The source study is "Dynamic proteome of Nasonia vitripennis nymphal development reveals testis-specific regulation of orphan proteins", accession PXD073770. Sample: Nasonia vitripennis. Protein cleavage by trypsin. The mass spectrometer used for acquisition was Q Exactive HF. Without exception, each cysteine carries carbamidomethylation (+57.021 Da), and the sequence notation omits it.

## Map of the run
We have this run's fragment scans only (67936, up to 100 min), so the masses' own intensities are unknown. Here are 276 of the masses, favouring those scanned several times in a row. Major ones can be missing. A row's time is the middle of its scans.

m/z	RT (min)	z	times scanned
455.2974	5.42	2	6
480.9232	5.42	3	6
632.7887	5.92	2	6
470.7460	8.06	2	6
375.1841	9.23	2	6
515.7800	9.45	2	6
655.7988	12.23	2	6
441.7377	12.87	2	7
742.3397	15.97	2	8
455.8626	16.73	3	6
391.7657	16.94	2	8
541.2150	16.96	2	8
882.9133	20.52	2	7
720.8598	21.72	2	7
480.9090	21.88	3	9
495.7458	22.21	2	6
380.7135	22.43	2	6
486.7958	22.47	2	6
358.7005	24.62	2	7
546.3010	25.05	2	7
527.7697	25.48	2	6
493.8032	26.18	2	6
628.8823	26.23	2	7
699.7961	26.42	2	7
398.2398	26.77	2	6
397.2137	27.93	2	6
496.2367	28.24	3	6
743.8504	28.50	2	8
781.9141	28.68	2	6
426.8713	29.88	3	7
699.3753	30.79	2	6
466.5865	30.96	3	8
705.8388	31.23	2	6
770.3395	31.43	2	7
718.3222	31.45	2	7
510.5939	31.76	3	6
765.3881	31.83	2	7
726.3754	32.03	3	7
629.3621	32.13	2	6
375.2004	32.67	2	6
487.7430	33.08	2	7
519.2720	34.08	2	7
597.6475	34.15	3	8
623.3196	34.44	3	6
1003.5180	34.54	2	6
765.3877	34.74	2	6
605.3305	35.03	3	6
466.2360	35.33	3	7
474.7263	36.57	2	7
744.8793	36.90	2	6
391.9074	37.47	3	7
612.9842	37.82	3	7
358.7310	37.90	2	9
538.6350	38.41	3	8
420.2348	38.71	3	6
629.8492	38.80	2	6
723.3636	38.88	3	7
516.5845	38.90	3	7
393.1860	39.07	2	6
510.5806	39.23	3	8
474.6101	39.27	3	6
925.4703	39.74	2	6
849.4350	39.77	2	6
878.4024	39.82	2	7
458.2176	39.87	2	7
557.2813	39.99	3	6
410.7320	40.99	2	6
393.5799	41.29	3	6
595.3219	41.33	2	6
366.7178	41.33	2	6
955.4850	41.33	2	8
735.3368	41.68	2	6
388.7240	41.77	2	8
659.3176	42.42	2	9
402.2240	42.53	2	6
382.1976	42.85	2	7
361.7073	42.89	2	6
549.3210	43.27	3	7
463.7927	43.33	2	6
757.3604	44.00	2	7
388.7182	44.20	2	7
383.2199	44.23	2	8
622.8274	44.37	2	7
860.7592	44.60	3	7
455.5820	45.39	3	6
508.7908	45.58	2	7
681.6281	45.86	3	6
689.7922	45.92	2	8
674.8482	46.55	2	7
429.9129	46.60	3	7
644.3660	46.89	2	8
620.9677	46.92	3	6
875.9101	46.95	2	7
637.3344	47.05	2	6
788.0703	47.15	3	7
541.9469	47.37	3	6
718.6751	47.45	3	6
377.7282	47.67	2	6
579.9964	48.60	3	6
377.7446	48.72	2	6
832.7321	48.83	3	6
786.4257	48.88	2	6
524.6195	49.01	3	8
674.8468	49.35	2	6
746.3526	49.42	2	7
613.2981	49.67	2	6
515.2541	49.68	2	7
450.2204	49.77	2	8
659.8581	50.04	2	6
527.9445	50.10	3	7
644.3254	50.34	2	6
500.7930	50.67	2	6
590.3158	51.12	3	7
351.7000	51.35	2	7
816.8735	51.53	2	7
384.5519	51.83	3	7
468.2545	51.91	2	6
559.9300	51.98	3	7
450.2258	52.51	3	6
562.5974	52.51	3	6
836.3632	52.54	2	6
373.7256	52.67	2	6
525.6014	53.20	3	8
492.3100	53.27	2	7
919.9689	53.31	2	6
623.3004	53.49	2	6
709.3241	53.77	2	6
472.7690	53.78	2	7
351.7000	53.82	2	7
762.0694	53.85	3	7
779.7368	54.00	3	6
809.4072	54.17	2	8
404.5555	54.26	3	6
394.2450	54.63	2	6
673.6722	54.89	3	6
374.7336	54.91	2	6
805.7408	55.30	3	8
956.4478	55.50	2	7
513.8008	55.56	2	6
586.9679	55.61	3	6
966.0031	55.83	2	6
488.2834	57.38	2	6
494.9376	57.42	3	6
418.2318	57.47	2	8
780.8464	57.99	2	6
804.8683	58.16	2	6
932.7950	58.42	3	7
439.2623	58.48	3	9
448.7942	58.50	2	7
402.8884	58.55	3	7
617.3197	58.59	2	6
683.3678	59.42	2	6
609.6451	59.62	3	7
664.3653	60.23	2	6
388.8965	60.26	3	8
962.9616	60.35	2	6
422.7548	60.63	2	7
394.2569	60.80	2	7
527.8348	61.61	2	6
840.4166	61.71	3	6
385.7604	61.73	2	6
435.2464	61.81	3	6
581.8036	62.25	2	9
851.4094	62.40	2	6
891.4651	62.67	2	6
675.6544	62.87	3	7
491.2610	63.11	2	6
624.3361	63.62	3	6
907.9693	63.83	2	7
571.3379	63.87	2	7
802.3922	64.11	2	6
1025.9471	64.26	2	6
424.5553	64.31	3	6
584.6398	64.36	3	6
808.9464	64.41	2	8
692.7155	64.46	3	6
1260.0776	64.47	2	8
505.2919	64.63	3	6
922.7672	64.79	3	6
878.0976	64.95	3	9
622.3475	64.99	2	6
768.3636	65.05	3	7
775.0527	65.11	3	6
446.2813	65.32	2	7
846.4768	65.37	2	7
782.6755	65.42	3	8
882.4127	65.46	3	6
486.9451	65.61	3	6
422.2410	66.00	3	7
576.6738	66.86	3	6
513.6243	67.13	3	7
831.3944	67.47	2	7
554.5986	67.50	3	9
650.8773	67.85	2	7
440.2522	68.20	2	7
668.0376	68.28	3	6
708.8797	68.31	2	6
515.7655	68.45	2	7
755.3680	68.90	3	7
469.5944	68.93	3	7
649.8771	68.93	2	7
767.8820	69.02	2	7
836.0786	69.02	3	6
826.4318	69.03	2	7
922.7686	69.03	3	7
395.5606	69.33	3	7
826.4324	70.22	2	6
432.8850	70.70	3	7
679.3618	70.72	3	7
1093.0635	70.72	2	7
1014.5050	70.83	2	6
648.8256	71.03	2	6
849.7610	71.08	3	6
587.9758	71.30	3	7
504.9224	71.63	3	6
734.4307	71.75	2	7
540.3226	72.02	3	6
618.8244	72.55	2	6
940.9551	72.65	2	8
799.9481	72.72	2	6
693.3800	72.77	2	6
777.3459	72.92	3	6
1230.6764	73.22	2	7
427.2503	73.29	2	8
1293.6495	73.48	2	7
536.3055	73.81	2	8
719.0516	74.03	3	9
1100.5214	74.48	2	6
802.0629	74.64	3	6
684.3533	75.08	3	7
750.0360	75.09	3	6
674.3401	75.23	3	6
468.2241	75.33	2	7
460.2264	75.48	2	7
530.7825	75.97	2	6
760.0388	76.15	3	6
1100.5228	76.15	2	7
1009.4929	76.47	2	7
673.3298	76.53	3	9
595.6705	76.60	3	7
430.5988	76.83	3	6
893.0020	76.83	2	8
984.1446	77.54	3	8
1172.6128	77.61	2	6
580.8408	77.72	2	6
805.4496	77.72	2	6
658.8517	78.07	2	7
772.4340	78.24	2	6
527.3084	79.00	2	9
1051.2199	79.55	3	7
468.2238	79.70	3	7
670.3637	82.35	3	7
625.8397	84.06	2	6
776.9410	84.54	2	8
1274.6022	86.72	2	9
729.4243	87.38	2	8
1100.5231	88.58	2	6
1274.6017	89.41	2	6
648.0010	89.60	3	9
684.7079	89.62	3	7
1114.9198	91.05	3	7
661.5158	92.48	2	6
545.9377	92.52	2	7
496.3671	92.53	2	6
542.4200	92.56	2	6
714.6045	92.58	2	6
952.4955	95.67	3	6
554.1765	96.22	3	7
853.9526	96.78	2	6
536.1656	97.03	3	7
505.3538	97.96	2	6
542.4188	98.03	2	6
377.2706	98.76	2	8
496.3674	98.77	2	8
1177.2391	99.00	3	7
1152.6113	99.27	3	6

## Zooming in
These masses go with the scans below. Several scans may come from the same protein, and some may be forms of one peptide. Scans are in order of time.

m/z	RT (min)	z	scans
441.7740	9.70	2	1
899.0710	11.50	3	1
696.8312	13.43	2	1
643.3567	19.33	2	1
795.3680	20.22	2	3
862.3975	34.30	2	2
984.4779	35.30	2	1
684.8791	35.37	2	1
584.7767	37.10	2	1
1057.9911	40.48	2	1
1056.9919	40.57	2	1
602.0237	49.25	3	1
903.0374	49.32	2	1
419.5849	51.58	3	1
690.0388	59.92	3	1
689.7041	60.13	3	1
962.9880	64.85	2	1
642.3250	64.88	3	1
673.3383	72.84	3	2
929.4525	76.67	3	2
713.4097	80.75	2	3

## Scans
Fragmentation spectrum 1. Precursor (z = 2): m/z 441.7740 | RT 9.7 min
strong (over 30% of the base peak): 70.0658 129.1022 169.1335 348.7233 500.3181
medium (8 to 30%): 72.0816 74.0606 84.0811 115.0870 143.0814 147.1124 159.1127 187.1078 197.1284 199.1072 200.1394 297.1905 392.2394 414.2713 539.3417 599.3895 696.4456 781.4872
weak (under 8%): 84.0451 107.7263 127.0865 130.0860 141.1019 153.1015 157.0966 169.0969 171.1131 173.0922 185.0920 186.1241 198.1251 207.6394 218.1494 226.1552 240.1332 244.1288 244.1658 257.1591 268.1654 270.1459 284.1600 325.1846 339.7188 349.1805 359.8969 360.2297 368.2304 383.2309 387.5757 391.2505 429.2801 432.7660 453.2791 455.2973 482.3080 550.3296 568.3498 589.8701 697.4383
Interpretation: VSPVAGKPK (confidence 0.99)
Source protein: Uncharacterized protein (A0A7M7QUM1)
Ion assignments: 70.0658 = immonium P; 72.0816 = immonium V; 84.0811 = immonium K-17; 129.1022 = y1-18; 130.0860 = y1-17; 147.1124 = y1; 157.0966 = SP-28 internal; 159.1127 = a2; 169.0969 = b2-18; 169.1335 = PV-28 internal; 171.1131 = VA internal; 185.0920 = SP internal; 186.1241 = GK internal; 187.1078 = b2; 197.1284 = PV internal; 226.1552 = y2-18; 244.1658 = y2; 257.1591 = AGK internal; 268.1654 = PVA internal; 284.1600 = b3; 325.1846 = PVAG internal; 348.7233 = y7^2; 383.2309 = b4; 392.2394 = y8^2; 429.2801 = y4; 432.7660 = prec-18^2; 453.2791 = PVAGK internal; 500.3181 = y5; 599.3895 = y6; 696.4456 = y7

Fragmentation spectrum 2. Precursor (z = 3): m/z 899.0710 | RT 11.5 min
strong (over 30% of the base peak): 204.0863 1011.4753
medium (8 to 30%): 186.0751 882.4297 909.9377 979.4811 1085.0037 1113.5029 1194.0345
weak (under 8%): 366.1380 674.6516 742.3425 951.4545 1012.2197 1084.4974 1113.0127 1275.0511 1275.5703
Interpretation: no confident match

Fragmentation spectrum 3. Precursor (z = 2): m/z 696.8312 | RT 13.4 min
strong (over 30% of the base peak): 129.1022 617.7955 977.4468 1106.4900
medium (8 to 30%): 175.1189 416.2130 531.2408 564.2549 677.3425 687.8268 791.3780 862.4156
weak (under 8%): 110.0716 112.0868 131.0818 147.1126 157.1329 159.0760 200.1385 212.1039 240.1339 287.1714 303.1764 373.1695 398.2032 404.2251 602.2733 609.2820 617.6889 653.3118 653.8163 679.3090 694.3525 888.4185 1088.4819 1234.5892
Interpretation: SAKEDANICTQR (confidence 0.99)
Source protein: Carboxylic ester hydrolase (A0A7M7G1V6)
Ion assignments: 112.0868 = immonium R-17; 131.0818 = a2; 159.0760 = b2; 175.1189 = y1; 200.1385 = AK internal; 287.1714 = b3; 303.1764 = y2; 373.1695 = KED internal; 398.2032 = b4-18; 404.2251 = y3; 416.2130 = b4; 531.2408 = b5; 564.2549 = y4; 602.2733 = b6; 609.2820 = y10-17^2; 617.7955 = y10^2; 653.3118 = y11^2; 653.8163 = y11^2 13C; 677.3425 = y5; 687.8268 = prec-18^2; 791.3780 = y6; 862.4156 = y7; 977.4468 = y8; 1088.4819 = y9-18; 1106.4900 = y9; 1234.5892 = y10

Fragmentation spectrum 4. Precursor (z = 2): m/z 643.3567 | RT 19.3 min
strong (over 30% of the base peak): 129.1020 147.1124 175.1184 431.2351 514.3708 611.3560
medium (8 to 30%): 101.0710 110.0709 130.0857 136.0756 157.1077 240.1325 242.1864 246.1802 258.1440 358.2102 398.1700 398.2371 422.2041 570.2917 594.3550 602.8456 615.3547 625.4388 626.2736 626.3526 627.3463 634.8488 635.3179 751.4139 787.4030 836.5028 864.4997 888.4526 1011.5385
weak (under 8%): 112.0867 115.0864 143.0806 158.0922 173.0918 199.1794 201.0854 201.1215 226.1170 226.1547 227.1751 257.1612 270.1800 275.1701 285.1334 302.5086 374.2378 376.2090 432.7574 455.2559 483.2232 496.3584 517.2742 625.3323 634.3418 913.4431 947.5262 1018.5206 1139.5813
Interpretation: RPLAANQLM(+15.99)QK (confidence 0.90)
Source protein: glutaryl-CoA dehydrogenase (ETF) (A0A7M7QK43)
Ion assignments: 101.0710 = immonium Q; 112.0867 = immonium R-17; 129.1020 = y1-18; 130.0857 = y1-17; 147.1124 = y1; 257.1612 = y2-18; 258.1440 = y2-17; 275.1701 = y2; 376.2090 = b7^2; 422.2041 = y3; 432.7574 = b8^2; 517.2742 = y4-18; 570.2917 = b10^2; 611.3560 = prec-64^2; 634.3418 = prec-18^2; 634.8488 = prec-17^2; 751.4139 = b7; 836.5028 = a8; 864.4997 = b8; 1011.5385 = b9; 1139.5813 = b10

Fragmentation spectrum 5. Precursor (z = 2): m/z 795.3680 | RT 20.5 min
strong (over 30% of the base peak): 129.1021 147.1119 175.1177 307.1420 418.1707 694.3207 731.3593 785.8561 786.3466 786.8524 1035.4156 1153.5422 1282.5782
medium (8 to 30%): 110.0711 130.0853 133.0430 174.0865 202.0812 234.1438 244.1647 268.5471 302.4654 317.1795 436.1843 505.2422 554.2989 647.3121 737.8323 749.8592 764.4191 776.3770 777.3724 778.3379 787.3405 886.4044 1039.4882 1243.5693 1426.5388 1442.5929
Interpretation: NSPVRPLCNDECK with an M+1 precursor (confidence 0.99)
Source protein: Sphingomyelin phosphodiesterase (A0A7M7R1K6)
Ion assignments: 129.1021 = y1-18; 130.0853 = y1-17; 133.0430 = immonium C(cam); 147.1119 = y1; 174.0865 = a2; 202.0812 = b2; 307.1420 = y2; 317.1795 = b6-18^2; 418.1707 = y3-18; 436.1843 = y3; 554.2989 = b5; 694.3207 = y11^2; 737.8323 = y12^2; 785.8561 = prec-18^2; 786.3466 = prec-17^2; 786.8524 = prec-17^2 13C; 1035.4156 = y8; 1153.5422 = b10; 1282.5782 = b11; 1442.5929 = b12

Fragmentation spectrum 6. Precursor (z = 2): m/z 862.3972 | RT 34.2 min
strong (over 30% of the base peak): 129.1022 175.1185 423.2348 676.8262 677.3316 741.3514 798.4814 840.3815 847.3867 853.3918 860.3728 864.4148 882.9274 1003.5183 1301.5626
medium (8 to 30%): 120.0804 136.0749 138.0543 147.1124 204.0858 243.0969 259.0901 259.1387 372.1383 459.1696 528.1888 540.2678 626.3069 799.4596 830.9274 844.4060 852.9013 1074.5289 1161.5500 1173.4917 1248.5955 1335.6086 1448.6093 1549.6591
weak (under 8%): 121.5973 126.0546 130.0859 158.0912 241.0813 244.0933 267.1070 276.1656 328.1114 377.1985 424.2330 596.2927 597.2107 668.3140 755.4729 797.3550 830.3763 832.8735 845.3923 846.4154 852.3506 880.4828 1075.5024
Interpretation: (+42.01)-AEESSSARPTNEFTR (confidence 0.99)
Source protein: Uncharacterized protein (100678655, A0A7M7GDA3)
Ion assignments: 120.0804 = immonium F; 158.0912 = y1-17; 175.1185 = y1; 241.0813 = EE-18 internal; 243.0969 = b2; 244.0933 = NE internal; 259.0901 = EE internal; 259.1387 = y2-17; 276.1656 = y2; 372.1383 = b3; 423.2348 = y3; 459.1696 = b4; 528.1888 = b5-18; 668.3140 = y12-17^2; 676.8262 = y12^2; 677.3316 = y12^2 13C; 741.3514 = y13^2; 797.3550 = y14-17^2; 846.4154 = y7-18; 847.3867 = y7-17; 853.3918 = prec-18^2; 860.3728 = b8; 864.4148 = y7; 1074.5289 = y9-17; 1161.5500 = y10-17; 1248.5955 = y11-17; 1301.5626 = b12; 1335.6086 = y12-17; 1448.6093 = b13; 1549.6591 = b14

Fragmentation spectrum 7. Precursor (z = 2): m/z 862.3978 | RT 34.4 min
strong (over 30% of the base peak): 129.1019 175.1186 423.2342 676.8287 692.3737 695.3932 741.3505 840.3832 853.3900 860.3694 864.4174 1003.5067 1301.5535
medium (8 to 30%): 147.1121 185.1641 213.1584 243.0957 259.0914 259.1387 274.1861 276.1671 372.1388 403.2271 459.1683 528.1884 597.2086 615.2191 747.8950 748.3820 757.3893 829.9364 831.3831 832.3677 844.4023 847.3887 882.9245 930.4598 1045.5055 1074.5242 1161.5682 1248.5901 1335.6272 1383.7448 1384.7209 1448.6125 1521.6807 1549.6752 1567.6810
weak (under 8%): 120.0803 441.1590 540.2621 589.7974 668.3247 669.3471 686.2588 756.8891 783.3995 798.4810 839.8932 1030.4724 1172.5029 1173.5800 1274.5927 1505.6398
The same precursor as scan 6 and at about the same time. The peaks in common include that scan's b13, b14, y1, y2, y3, y7, y12^2 and y13^2.
Interpretation: (+42.01)-AEESSSARPTNEFTR (confidence 0.99)
Source protein: Uncharacterized protein (100678655, A0A7M7GDA3)
Ion assignments: 120.0803 = immonium F; 175.1186 = y1; 243.0957 = b2; 259.0914 = EE internal; 259.1387 = y2-17; 276.1671 = y2; 372.1388 = b3; 423.2342 = y3; 441.1590 = b4-18; 459.1683 = b4; 528.1884 = b5-18; 589.7974 = y10^2; 615.2191 = b6-18; 676.8287 = y12^2; 686.2588 = b7-18; 741.3505 = y13^2; 847.3887 = y7-17; 853.3900 = prec-18^2; 860.3694 = b8; 864.4174 = y7; 1074.5242 = y9-17; 1161.5682 = y10-17; 1172.5029 = b11; 1248.5901 = y11-17; 1301.5535 = b12; 1335.6272 = y12-17; 1448.6125 = b13; 1521.6807 = a14; 1549.6752 = b14

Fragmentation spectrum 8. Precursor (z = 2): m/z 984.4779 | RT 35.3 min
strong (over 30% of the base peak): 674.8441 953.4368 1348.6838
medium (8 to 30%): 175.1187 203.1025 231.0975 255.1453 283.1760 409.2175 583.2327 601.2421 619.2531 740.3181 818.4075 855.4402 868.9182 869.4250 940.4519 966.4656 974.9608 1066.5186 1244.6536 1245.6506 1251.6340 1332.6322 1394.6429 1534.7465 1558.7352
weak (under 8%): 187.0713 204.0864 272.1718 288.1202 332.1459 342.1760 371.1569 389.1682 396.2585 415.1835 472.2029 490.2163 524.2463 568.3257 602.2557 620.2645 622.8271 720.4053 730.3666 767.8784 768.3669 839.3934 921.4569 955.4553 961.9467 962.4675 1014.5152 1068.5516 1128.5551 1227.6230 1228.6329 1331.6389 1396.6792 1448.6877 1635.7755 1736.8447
Interpretation: no reliable match

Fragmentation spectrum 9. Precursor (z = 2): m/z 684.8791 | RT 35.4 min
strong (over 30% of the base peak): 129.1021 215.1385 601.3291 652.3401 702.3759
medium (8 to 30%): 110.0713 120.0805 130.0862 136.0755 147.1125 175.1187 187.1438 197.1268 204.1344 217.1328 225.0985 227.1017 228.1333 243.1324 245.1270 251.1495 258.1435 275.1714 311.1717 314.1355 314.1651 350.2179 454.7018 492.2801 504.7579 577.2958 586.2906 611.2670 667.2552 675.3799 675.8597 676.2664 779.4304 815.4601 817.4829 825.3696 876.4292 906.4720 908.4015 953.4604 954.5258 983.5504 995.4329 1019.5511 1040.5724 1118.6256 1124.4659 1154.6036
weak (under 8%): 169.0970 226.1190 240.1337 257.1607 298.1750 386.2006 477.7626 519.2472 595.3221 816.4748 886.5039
Interpretation: LTNGPALTPSAAAGK (confidence 0.99)
Source protein: Sphingomyelin phosphodiesterase (A0A7M7R1K6)
Ion assignments: 129.1021 = y1-18; 130.0862 = y1-17; 147.1125 = y1; 187.1438 = a2; 197.1268 = b2-18; 204.1344 = y2; 215.1385 = b2; 226.1190 = GPA internal; 257.1607 = y3-18; 258.1435 = y3-17; 275.1714 = y3; 311.1717 = b3-18; 386.2006 = b4; 492.2801 = y11^2; 601.3291 = y7; 702.3759 = y8; 815.4601 = y9; 886.5039 = y10; 983.5504 = y11; 1040.5724 = y12; 1154.6036 = y13

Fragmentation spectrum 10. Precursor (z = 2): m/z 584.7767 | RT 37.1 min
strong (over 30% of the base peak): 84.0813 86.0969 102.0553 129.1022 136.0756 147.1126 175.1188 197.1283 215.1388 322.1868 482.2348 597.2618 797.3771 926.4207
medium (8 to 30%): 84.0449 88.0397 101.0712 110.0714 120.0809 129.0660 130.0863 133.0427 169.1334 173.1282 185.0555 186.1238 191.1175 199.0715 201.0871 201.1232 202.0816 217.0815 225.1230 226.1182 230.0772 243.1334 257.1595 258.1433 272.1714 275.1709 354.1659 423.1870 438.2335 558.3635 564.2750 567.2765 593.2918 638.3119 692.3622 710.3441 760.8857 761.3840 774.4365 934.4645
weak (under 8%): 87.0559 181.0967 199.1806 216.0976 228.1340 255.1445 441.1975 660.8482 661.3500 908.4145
Interpretation: EIESIDSGYR (confidence 0.99)
Source protein: glutaryl-CoA dehydrogenase (ETF) (A0A7M7QK43)
Ion assignments: 84.0449 = immonium E-18; 86.0969 = immonium L/I; 88.0397 = immonium D; 102.0553 = a1; 136.0756 = immonium Y; 175.1188 = y1; 215.1388 = a2; 225.1230 = b2-18; 243.1334 = b2; 354.1659 = b3-18; 441.1975 = b4-18; 482.2348 = y4; 597.2618 = y5; 710.3441 = y6; 797.3771 = y7; 908.4145 = y8-18; 926.4207 = y8

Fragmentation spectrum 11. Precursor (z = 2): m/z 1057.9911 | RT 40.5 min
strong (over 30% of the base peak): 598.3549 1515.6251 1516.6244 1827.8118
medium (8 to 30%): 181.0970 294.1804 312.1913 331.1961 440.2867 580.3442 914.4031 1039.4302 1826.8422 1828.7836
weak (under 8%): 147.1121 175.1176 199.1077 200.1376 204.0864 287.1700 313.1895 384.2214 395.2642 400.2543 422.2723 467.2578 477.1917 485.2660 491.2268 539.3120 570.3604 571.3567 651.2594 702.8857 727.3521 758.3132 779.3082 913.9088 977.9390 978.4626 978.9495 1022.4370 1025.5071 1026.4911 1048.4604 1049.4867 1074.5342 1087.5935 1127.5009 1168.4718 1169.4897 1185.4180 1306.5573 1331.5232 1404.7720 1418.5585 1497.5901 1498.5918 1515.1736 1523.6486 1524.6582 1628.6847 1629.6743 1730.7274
Interpretation: SAKPTIPSYEPYQCCPSK with an M+2 precursor (confidence 0.99)
Source protein: Uncharacterized protein (A0A7M7QUM1)
Ion assignments: 147.1121 = y1; 181.0970 = PT-18 internal; 199.1077 = PT internal; 200.1376 = AK internal; 287.1700 = b3; 294.1804 = PTI-18 internal; 312.1913 = PTI internal; 313.1895 = y3-18; 331.1961 = y3; 384.2214 = b4; 440.2867 = KPTI internal; 467.2578 = b5-18; 485.2660 = b5; 491.2268 = y4; 570.3604 = a6; 580.3442 = b6-18; 598.3549 = b6; 651.2594 = y5; 758.3132 = y12^2; 779.3082 = y6; 913.9088 = y15^2; 914.4031 = y15^2 13C; 977.9390 = y16^2; 1039.4302 = y8; 1048.4604 = prec-17^2; 1074.5342 = b10; 1168.4718 = y9; 1331.5232 = y10; 1418.5585 = y11; 1497.5901 = y12-18; 1498.5918 = y12-17; 1515.6251 = y12; 1516.6244 = y12 13C; 1628.6847 = y13; 1629.6743 = y13 13C; 1826.8422 = y15

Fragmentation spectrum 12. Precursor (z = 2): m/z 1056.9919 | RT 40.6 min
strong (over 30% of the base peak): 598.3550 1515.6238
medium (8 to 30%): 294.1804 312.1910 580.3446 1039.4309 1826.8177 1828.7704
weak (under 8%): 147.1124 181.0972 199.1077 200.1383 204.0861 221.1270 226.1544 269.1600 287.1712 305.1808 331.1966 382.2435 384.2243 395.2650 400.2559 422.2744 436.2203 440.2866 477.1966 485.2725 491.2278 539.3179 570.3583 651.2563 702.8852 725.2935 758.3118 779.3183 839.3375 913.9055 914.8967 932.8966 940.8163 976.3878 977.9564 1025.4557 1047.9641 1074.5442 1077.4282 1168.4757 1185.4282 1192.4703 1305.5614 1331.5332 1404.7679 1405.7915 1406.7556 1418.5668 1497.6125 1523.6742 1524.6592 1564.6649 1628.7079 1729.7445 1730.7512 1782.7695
Interpretation: SAKPTIPSYEPYQCCPSK (confidence 0.99)
Source protein: Uncharacterized protein (A0A7M7QUM1)
Ion assignments: 147.1124 = y1; 181.0972 = PT-18 internal; 199.1077 = PT internal; 200.1383 = AK internal; 226.1544 = KP internal; 269.1600 = b3-18; 287.1712 = b3; 294.1804 = PTI-18 internal; 312.1910 = PTI internal; 331.1966 = y3; 384.2243 = b4; 440.2866 = KPTI internal; 477.1966 = PSYE internal; 485.2725 = b5; 491.2278 = y4; 570.3583 = a6; 580.3446 = b6-18; 598.3550 = b6; 651.2563 = y5; 758.3118 = y12^2; 779.3183 = y6; 913.9055 = y15^2; 977.9564 = y16^2; 1039.4309 = y8; 1074.5442 = b10; 1168.4757 = y9; 1331.5332 = y10; 1418.5668 = y11; 1497.6125 = y12-18; 1515.6238 = y12; 1628.7079 = y13; 1729.7445 = y14; 1730.7512 = y14 13C; 1782.7695 = b15; 1826.8177 = y15

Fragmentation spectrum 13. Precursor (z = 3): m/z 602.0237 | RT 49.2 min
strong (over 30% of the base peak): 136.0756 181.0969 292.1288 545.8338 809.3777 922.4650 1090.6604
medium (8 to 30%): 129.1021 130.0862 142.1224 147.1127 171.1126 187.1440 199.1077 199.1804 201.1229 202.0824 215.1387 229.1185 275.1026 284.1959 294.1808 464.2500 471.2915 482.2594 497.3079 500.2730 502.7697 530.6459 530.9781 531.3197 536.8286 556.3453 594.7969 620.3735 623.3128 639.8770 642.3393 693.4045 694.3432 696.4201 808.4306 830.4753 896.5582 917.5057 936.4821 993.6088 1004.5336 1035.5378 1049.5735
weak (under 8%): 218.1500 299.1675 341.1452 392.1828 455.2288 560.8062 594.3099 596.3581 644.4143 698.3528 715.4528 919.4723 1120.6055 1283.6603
Interpretation: ITPTISTPPPSLKPINK (confidence 0.99)
Source protein: Uncharacterized protein (A0A7M7QUM1)
Ion assignments: 129.1021 = y1-18; 130.0862 = y1-17; 147.1127 = y1; 187.1440 = a2; 215.1387 = b2; 284.1959 = a3; 294.1808 = b3-18; 471.2915 = y4; 497.3079 = y9^2; 500.2730 = PTIST internal; 530.6459 = y15^3; 530.9781 = y15^3 13C; 536.8286 = y10-18^2; 545.8338 = y10^2; 596.3581 = y11^2; 620.3735 = PPPSLK internal; 639.8770 = y12^2; 696.4201 = y13^2; 896.5582 = y8; 993.6088 = y9; 1090.6604 = y10
Probable co-eluting peptide: YQVEYALQDHPQLAK, charge 3, m/z 601.64; its peaks: 218.1500 = y2; 292.1288 = b2; 556.3453 = y5; 693.4045 = y6; 808.4306 = y7; 1049.5735 = y9; 1120.6055 = y10

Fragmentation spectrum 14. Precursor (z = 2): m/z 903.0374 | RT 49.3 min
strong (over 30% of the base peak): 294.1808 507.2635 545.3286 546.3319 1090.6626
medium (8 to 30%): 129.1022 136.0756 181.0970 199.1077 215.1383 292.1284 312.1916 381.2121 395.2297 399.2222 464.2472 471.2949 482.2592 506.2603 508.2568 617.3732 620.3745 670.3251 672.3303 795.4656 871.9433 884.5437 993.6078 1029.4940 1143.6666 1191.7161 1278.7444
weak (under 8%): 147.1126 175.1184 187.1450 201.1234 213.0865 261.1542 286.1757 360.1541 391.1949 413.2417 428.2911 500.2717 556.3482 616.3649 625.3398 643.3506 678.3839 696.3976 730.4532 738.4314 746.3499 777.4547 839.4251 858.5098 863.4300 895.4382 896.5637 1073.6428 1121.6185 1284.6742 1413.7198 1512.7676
Interpretation: ITPTISTPPPSLKPINK with an M+1 precursor (confidence 0.99)
Source protein: Uncharacterized protein (A0A7M7QUM1)
Ion assignments: 129.1022 = y1-18; 147.1126 = y1; 187.1450 = a2; 215.1383 = b2; 261.1542 = y2; 294.1808 = b3-18; 312.1916 = b3; 395.2297 = b4-18; 399.2222 = PTIS internal; 413.2417 = b4; 471.2949 = y4; 500.2717 = PTIST internal; 620.3745 = PPPSLK internal; 696.3976 = b7-18; 738.4314 = y14-17^2; 795.4656 = y15^2; 896.5637 = y8; 993.6078 = y9; 1073.6428 = y10-17; 1090.6626 = y10; 1191.7161 = y11; 1278.7444 = y12

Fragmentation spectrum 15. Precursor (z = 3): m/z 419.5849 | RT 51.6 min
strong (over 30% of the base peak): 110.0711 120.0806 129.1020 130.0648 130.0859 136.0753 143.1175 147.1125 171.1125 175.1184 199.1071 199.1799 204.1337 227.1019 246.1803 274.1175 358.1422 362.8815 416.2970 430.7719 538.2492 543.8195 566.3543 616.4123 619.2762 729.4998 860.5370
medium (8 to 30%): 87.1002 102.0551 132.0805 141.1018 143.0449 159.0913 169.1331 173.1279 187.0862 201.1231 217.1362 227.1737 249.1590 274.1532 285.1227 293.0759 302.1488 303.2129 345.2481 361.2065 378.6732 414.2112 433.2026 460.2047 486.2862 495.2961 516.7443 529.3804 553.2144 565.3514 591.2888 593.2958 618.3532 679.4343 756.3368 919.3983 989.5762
Interpretation: VAPEMISIIKR (confidence 0.99)
Source protein: glutaryl-CoA dehydrogenase (ETF) (A0A7M7QK43)
Ion assignments: 102.0551 = immonium E; 143.1175 = a2; 171.1125 = b2; 175.1184 = y1; 303.2129 = y2; 358.1422 = PEM internal; 362.8815 = y9^3; 416.2970 = y3; 430.7719 = y7^2; 486.2862 = y8-18^2; 495.2961 = y8^2; 529.3804 = y4; 543.8195 = y9^2; 616.4123 = y5; 729.4998 = y6; 860.5370 = y7; 989.5762 = y8

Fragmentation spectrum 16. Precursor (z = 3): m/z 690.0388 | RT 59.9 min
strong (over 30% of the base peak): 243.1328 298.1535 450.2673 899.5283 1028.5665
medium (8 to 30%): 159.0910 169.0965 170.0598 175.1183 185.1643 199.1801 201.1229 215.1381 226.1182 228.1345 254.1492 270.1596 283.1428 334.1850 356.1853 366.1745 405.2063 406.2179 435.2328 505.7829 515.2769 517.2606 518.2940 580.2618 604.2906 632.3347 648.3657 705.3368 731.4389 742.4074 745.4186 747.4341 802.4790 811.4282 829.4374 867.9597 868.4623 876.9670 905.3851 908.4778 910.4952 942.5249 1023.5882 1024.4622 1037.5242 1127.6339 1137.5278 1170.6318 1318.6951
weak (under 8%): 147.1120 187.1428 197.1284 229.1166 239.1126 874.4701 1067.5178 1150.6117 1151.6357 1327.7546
Interpretation: WKPVHTPALEYLNIGNSK with an M+1 precursor (confidence 0.99)
Source protein: Carboxylic ester hydrolase (A0A7M7G1V6)
Ion assignments: 147.1120 = y1; 159.0910 = immonium W; 298.1535 = b2-17; 334.1850 = PVH internal; 405.2063 = y4; 435.2328 = PVHT internal; 518.2940 = y5; 632.3347 = y6; 648.3657 = b5; 745.4186 = y7; 829.4374 = b7-17; 867.9597 = y16-18^2; 868.4623 = y16-17^2; 876.9670 = y16^2; 908.4778 = y8; 1037.5242 = y9; 1150.6117 = y10; 1318.6951 = y12

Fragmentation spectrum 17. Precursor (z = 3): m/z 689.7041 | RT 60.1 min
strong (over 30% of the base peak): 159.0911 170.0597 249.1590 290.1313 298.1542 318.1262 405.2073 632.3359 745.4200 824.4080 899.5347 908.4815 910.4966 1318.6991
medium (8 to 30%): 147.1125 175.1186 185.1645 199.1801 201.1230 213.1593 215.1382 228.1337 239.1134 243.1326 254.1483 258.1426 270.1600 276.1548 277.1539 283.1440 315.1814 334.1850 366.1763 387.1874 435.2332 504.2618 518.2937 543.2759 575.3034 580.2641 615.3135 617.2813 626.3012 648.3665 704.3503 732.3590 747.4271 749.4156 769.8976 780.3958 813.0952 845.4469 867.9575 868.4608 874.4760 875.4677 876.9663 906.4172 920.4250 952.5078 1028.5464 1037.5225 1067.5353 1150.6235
Interpretation: WKPVHTPALEYLNIGNSK (confidence 0.99)
Source protein: Carboxylic ester hydrolase (A0A7M7G1V6)
Ion assignments: 147.1125 = y1; 159.0911 = immonium W; 298.1542 = b2-17; 315.1814 = b2; 334.1850 = PVH internal; 405.2073 = y4; 435.2332 = PVHT internal; 518.2937 = y5; 615.3135 = y6-17; 632.3359 = y6; 648.3665 = b5; 745.4200 = y7; 749.4156 = b6; 769.8976 = y14-18^2; 867.9575 = y16-18^2; 868.4608 = y16-17^2; 876.9663 = y16^2; 908.4815 = y8; 1037.5225 = y9; 1318.6991 = y12

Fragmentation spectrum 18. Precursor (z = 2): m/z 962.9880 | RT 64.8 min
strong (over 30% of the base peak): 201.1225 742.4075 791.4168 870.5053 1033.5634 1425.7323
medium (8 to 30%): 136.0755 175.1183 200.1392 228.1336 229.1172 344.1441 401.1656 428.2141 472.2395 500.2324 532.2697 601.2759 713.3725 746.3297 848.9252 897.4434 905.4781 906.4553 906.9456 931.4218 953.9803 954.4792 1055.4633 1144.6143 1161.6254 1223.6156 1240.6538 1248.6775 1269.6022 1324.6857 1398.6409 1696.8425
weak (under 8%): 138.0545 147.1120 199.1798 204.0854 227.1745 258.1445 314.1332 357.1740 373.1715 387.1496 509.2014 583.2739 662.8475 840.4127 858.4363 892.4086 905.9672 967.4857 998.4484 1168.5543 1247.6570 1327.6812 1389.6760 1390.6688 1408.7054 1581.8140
Interpretation: DIDGVTYQYKPIRDEL (confidence 0.99)
Source protein: Carboxylic ester hydrolase (A0A7M7G1V6)
Ion assignments: 136.0755 = immonium Y; 201.1225 = a2; 229.1172 = b2; 258.1445 = GVT internal; 344.1441 = b3; 373.1715 = a4; 401.1656 = b4; 472.2395 = a5; 500.2324 = b5; 532.2697 = y4; 583.2739 = b6-18; 601.2759 = b6; 662.8475 = y10^2; 713.3725 = y11^2; 742.4075 = y6; 746.3297 = b7-18; 791.4168 = y13^2; 840.4127 = y14-17^2; 848.9252 = y14^2; 870.5053 = y7; 892.4086 = b8; 897.4434 = b15^2; 905.4781 = y15^2; 953.9803 = prec-18^2; 954.4792 = prec-17^2; 1033.5634 = y8; 1055.4633 = b9; 1161.6254 = y9; 1324.6857 = y10; 1408.7054 = y11-17; 1425.7323 = y11; 1581.8140 = y13; 1696.8425 = y14

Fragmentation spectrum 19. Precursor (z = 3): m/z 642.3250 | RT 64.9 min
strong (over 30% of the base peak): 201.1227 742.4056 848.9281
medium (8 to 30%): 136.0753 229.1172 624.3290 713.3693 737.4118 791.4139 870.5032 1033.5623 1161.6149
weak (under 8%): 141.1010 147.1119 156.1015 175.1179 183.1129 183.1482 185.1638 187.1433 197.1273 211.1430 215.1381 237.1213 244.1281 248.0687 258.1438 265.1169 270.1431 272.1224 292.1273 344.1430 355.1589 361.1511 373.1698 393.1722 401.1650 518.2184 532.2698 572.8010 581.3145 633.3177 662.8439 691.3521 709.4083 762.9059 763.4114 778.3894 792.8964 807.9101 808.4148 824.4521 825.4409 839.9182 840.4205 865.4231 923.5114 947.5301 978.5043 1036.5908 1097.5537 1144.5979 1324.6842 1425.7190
Same neutral mass as scan 18, in a different charge state and at about the same time. Shared peaks include scan 18's y8, y9, y10, y10^2, y11, y11^2, y13^2 and y14^2.
Interpretation: DIDGVTYQYKPIRDEL (confidence 0.99)
Source protein: Carboxylic ester hydrolase (A0A7M7G1V6)
Ion assignments: 136.0753 = immonium Y; 183.1482 = PI-28 internal; 201.1227 = a2; 211.1430 = PI internal; 229.1172 = b2; 237.1213 = TY-28 internal; 258.1438 = GVT internal; 265.1169 = TY internal; 272.1224 = DGV internal; 292.1273 = YQ internal; 344.1430 = b3; 373.1698 = a4; 393.1722 = TYQ internal; 401.1650 = b4; 532.2698 = y4; 572.8010 = y9-17^2; 581.3145 = y9^2; 662.8439 = y10^2; 713.3693 = y11^2; 742.4056 = y6; 762.9059 = y12^2; 763.4114 = y12^2 13C; 791.4139 = y13^2; 839.9182 = y14-18^2; 840.4205 = y14-17^2; 848.9281 = y14^2; 870.5032 = y7; 1033.5623 = y8; 1144.5979 = y9-17; 1161.6149 = y9; 1324.6842 = y10; 1425.7190 = y11
Probable co-eluting peptide: SCLVSLGYSIGK, charge 2, m/z 642.34; its peaks: 147.1119 = y1; 248.0687 = b2; 361.1511 = b3; 624.3290 = y6; 737.4118 = y7; 824.4521 = y8; 923.5114 = y9

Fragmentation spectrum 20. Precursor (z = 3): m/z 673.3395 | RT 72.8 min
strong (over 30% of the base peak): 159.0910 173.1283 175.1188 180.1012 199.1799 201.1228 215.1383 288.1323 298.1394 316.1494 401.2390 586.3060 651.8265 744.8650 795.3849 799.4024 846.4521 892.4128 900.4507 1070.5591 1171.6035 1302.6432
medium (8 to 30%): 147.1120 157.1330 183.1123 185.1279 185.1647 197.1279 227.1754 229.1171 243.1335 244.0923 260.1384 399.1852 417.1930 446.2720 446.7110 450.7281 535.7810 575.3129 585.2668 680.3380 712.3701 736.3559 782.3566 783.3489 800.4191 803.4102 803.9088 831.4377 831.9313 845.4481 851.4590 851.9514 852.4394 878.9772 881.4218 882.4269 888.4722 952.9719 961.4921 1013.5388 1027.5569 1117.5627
Interpretation: LSDITWMTGITSHEGTLR (confidence 0.99)
Source protein: Carboxylic ester hydrolase (A0A7M7G1V6)
Ion assignments: 159.0910 = immonium W; 173.1283 = a2; 175.1188 = y1; 183.1123 = b2-18; 197.1279 = IT-18 internal; 201.1228 = b2; 215.1383 = IT internal; 229.1171 = DI internal; 260.1384 = TW-28 internal; 288.1323 = TW internal; 298.1394 = b3-18; 316.1494 = b3; 446.2720 = y4; 450.7281 = y8^2; 535.7810 = y10^2; 575.3129 = y5; 586.3060 = y11^2; 651.8265 = y12^2; 712.3701 = y6; 736.3559 = y13-17^2; 744.8650 = y13^2; 795.3849 = y14^2; 799.4024 = y7; 900.4507 = y8; 1013.5388 = y9; 1070.5591 = y10; 1171.6035 = y11; 1302.6432 = y12

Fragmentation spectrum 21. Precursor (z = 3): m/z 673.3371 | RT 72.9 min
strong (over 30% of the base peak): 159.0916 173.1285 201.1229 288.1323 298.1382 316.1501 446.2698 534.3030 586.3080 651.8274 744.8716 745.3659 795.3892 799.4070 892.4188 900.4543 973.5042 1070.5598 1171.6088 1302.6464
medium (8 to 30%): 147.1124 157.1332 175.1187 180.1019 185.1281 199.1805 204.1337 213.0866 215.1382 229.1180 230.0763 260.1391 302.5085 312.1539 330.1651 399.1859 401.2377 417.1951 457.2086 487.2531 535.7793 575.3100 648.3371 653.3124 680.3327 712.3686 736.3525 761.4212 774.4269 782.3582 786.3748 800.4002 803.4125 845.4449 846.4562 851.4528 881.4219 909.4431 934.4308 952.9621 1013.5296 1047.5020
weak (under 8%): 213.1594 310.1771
Same precursor as scan 20 and at about the same time. Recurring here: that scan's y10, y10^2, y11, y11^2, y12, y12^2, y13^2 and y14^2.
Interpretation: LSDITWMTGITSHEGTLR (confidence 0.99)
Source protein: Carboxylic ester hydrolase (A0A7M7G1V6)
Ion assignments: 159.0916 = immonium W; 173.1285 = a2; 175.1187 = y1; 201.1229 = b2; 215.1382 = IT internal; 229.1180 = DI internal; 260.1391 = TW-28 internal; 288.1323 = TW internal; 298.1382 = b3-18; 312.1539 = DIT-18 internal; 316.1501 = b3; 330.1651 = DIT internal; 417.1951 = SDIT internal; 446.2698 = y4; 535.7793 = y10^2; 575.3100 = y5; 586.3080 = y11^2; 651.8274 = y12^2; 712.3686 = y6; 736.3525 = y13-17^2; 744.8716 = y13^2; 786.3748 = y14-18^2; 795.3892 = y14^2; 799.4070 = y7; 900.4543 = y8; 909.4431 = y16^2; 952.9621 = y17^2; 1013.5296 = y9; 1070.5598 = y10; 1171.6088 = y11; 1302.6464 = y12

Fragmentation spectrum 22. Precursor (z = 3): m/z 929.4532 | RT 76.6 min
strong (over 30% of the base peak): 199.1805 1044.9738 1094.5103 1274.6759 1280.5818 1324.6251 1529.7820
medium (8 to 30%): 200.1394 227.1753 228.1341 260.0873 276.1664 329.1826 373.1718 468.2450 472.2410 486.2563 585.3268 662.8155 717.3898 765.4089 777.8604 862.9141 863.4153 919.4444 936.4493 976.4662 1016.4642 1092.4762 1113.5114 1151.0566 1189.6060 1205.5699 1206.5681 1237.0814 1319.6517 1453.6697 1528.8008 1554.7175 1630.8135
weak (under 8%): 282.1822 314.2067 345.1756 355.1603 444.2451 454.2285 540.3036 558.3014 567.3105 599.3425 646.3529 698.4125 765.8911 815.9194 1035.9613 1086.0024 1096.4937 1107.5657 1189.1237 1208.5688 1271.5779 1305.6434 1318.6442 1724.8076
Interpretation: LISGDLVGCFGLTEPNHGSDAGALETR (confidence 0.99)
Source protein: glutaryl-CoA dehydrogenase (ETF) (A0A7M7QK43)
Ion assignments: 199.1805 = a2; 227.1753 = b2; 260.0873 = SGD internal; 276.1664 = y2; 314.2067 = b3; 373.1718 = ISGD internal; 468.2450 = b5-18; 486.2563 = b5; 599.3425 = b6; 646.3529 = y6; 662.8155 = y13^2; 698.4125 = b7; 717.3898 = y7; 777.8604 = y15^2; 862.9141 = y17^2; 863.4153 = y17^2 13C; 919.4444 = y9; 936.4493 = y18^2; 976.4662 = y10; 1016.4642 = y19^2; 1035.9613 = y20-18^2; 1044.9738 = y20^2; 1086.0024 = y21-17^2; 1094.5103 = y21^2; 1096.4937 = y11-17; 1151.0566 = y22^2; 1208.5688 = y23^2; 1237.0814 = y24^2; 1271.5779 = y25-18^2; 1280.5818 = y25^2; 1324.6251 = y13; 1453.6697 = y14; 1554.7175 = y15; 1724.8076 = y17

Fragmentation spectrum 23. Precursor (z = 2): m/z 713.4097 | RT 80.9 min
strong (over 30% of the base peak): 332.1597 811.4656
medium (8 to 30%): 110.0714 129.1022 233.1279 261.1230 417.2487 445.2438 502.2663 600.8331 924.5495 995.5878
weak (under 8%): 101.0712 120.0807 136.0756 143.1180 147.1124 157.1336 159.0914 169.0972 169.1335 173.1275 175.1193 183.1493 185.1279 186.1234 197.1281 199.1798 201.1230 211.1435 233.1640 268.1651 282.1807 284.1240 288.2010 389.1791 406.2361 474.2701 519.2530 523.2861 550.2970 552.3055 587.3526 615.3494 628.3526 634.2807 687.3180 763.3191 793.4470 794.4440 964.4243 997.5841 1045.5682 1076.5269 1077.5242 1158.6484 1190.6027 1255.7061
Interpretation: GIPYALPPISELR (confidence 0.99)
Source protein: Carboxylic ester hydrolase (A0A7M7G1V6)
Ion assignments: 136.0756 = immonium Y; 143.1180 = a2; 157.1336 = AL-28 internal; 173.1275 = IS-28 internal; 175.1193 = y1; 183.1493 = IP-28 internal; 185.1279 = AL internal; 201.1230 = IS internal; 211.1435 = IP internal; 233.1279 = PY-28 internal; 261.1230 = PY internal; 268.1651 = b3; 282.1807 = ALP internal; 288.2010 = y2; 332.1597 = PYA internal; 406.2361 = y7^2; 417.2487 = y3; 445.2438 = IPYA internal; 474.2701 = a5; 502.2663 = b5; 587.3526 = a6; 615.3494 = b6; 628.3526 = y11^2; 794.4440 = y7-17; 811.4656 = y7; 924.5495 = y8; 995.5878 = y9; 1158.6484 = y10; 1255.7061 = y11

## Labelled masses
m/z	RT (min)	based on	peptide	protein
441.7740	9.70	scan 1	VSPVAGKPK	Uncharacterized protein (A0A7M7QUM1)
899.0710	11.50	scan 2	unknown	-
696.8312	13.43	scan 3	SAKEDANICTQR	Carboxylic ester hydrolase (A0A7M7G1V6)
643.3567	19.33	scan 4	RPLAANQLM(+15.99)QK	glutaryl-CoA dehydrogenase (ETF) (A0A7M7QK43)
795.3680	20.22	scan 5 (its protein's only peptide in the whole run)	NSPVRPLCNDECK with an M+1 precursor	Sphingomyelin phosphodiesterase (A0A7M7R1K6) (rests on one peptide)
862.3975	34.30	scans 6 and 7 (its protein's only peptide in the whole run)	(+42.01)-AEESSSARPTNEFTR	Uncharacterized protein (A0A7M7GDA3) (rests on one peptide)
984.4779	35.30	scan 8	unknown	-
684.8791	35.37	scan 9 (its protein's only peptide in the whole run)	LTNGPALTPSAAAGK	Sphingomyelin phosphodiesterase (A0A7M7R1K6) (rests on one peptide)
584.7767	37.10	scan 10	EIESIDSGYR	glutaryl-CoA dehydrogenase (ETF) (A0A7M7QK43)
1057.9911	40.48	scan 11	SAKPTIPSYEPYQCCPSK with an M+2 precursor	Uncharacterized protein (A0A7M7QUM1)
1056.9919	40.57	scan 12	SAKPTIPSYEPYQCCPSK	Uncharacterized protein (A0A7M7QUM1)
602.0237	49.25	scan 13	ITPTISTPPPSLKPINK	Uncharacterized protein (A0A7M7QUM1)
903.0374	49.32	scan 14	ITPTISTPPPSLKPINK with an M+1 precursor	Uncharacterized protein (A0A7M7QUM1)
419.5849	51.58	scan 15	VAPEMISIIKR	glutaryl-CoA dehydrogenase (ETF) (A0A7M7QK43)
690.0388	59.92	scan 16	WKPVHTPALEYLNIGNSK with an M+1 precursor	Carboxylic ester hydrolase (A0A7M7G1V6)
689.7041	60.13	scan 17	WKPVHTPALEYLNIGNSK	Carboxylic ester hydrolase (A0A7M7G1V6)
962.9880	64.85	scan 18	DIDGVTYQYKPIRDEL	Carboxylic ester hydrolase (A0A7M7G1V6)
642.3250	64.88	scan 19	DIDGVTYQYKPIRDEL	Carboxylic ester hydrolase (A0A7M7G1V6)
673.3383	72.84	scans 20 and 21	LSDITWMTGITSHEGTLR	Carboxylic ester hydrolase (A0A7M7G1V6)
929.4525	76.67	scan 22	LISGDLVGCFGLTEPNHGSDAGALETR	glutaryl-CoA dehydrogenase (ETF) (A0A7M7QK43)
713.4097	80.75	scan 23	GIPYALPPISELR	Carboxylic ester hydrolase (A0A7M7G1V6)

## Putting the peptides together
- Scans 1, 11, 12, 13 and 14: 3 peptides of Uncharacterized protein (A0A7M7QUM1). These scans cover residues 5-22, 32-40 and 63-79 of its 132 residues.
- Scans 3, 16, 17, 18, 19, 20, 21 and 23: 5 peptides of Carboxylic ester hydrolase (A0A7M7G1V6). These scans cover residues 82-94, 109-120, 363-380, 556-573 and 598-613 of its 613 residues.
- Scans 4, 10, 15 and 22: 4 peptides of glutaryl-CoA dehydrogenase (ETF) (A0A7M7QK43). These scans cover residues 119-128, 158-184, 316-326 and 354-364 of its 428 residues.
- Scans 5 and 9: 2 peptides of Sphingomyelin phosphodiesterase (A0A7M7R1K6). These scans cover residues 282-296 and 632-644 of its 711 residues.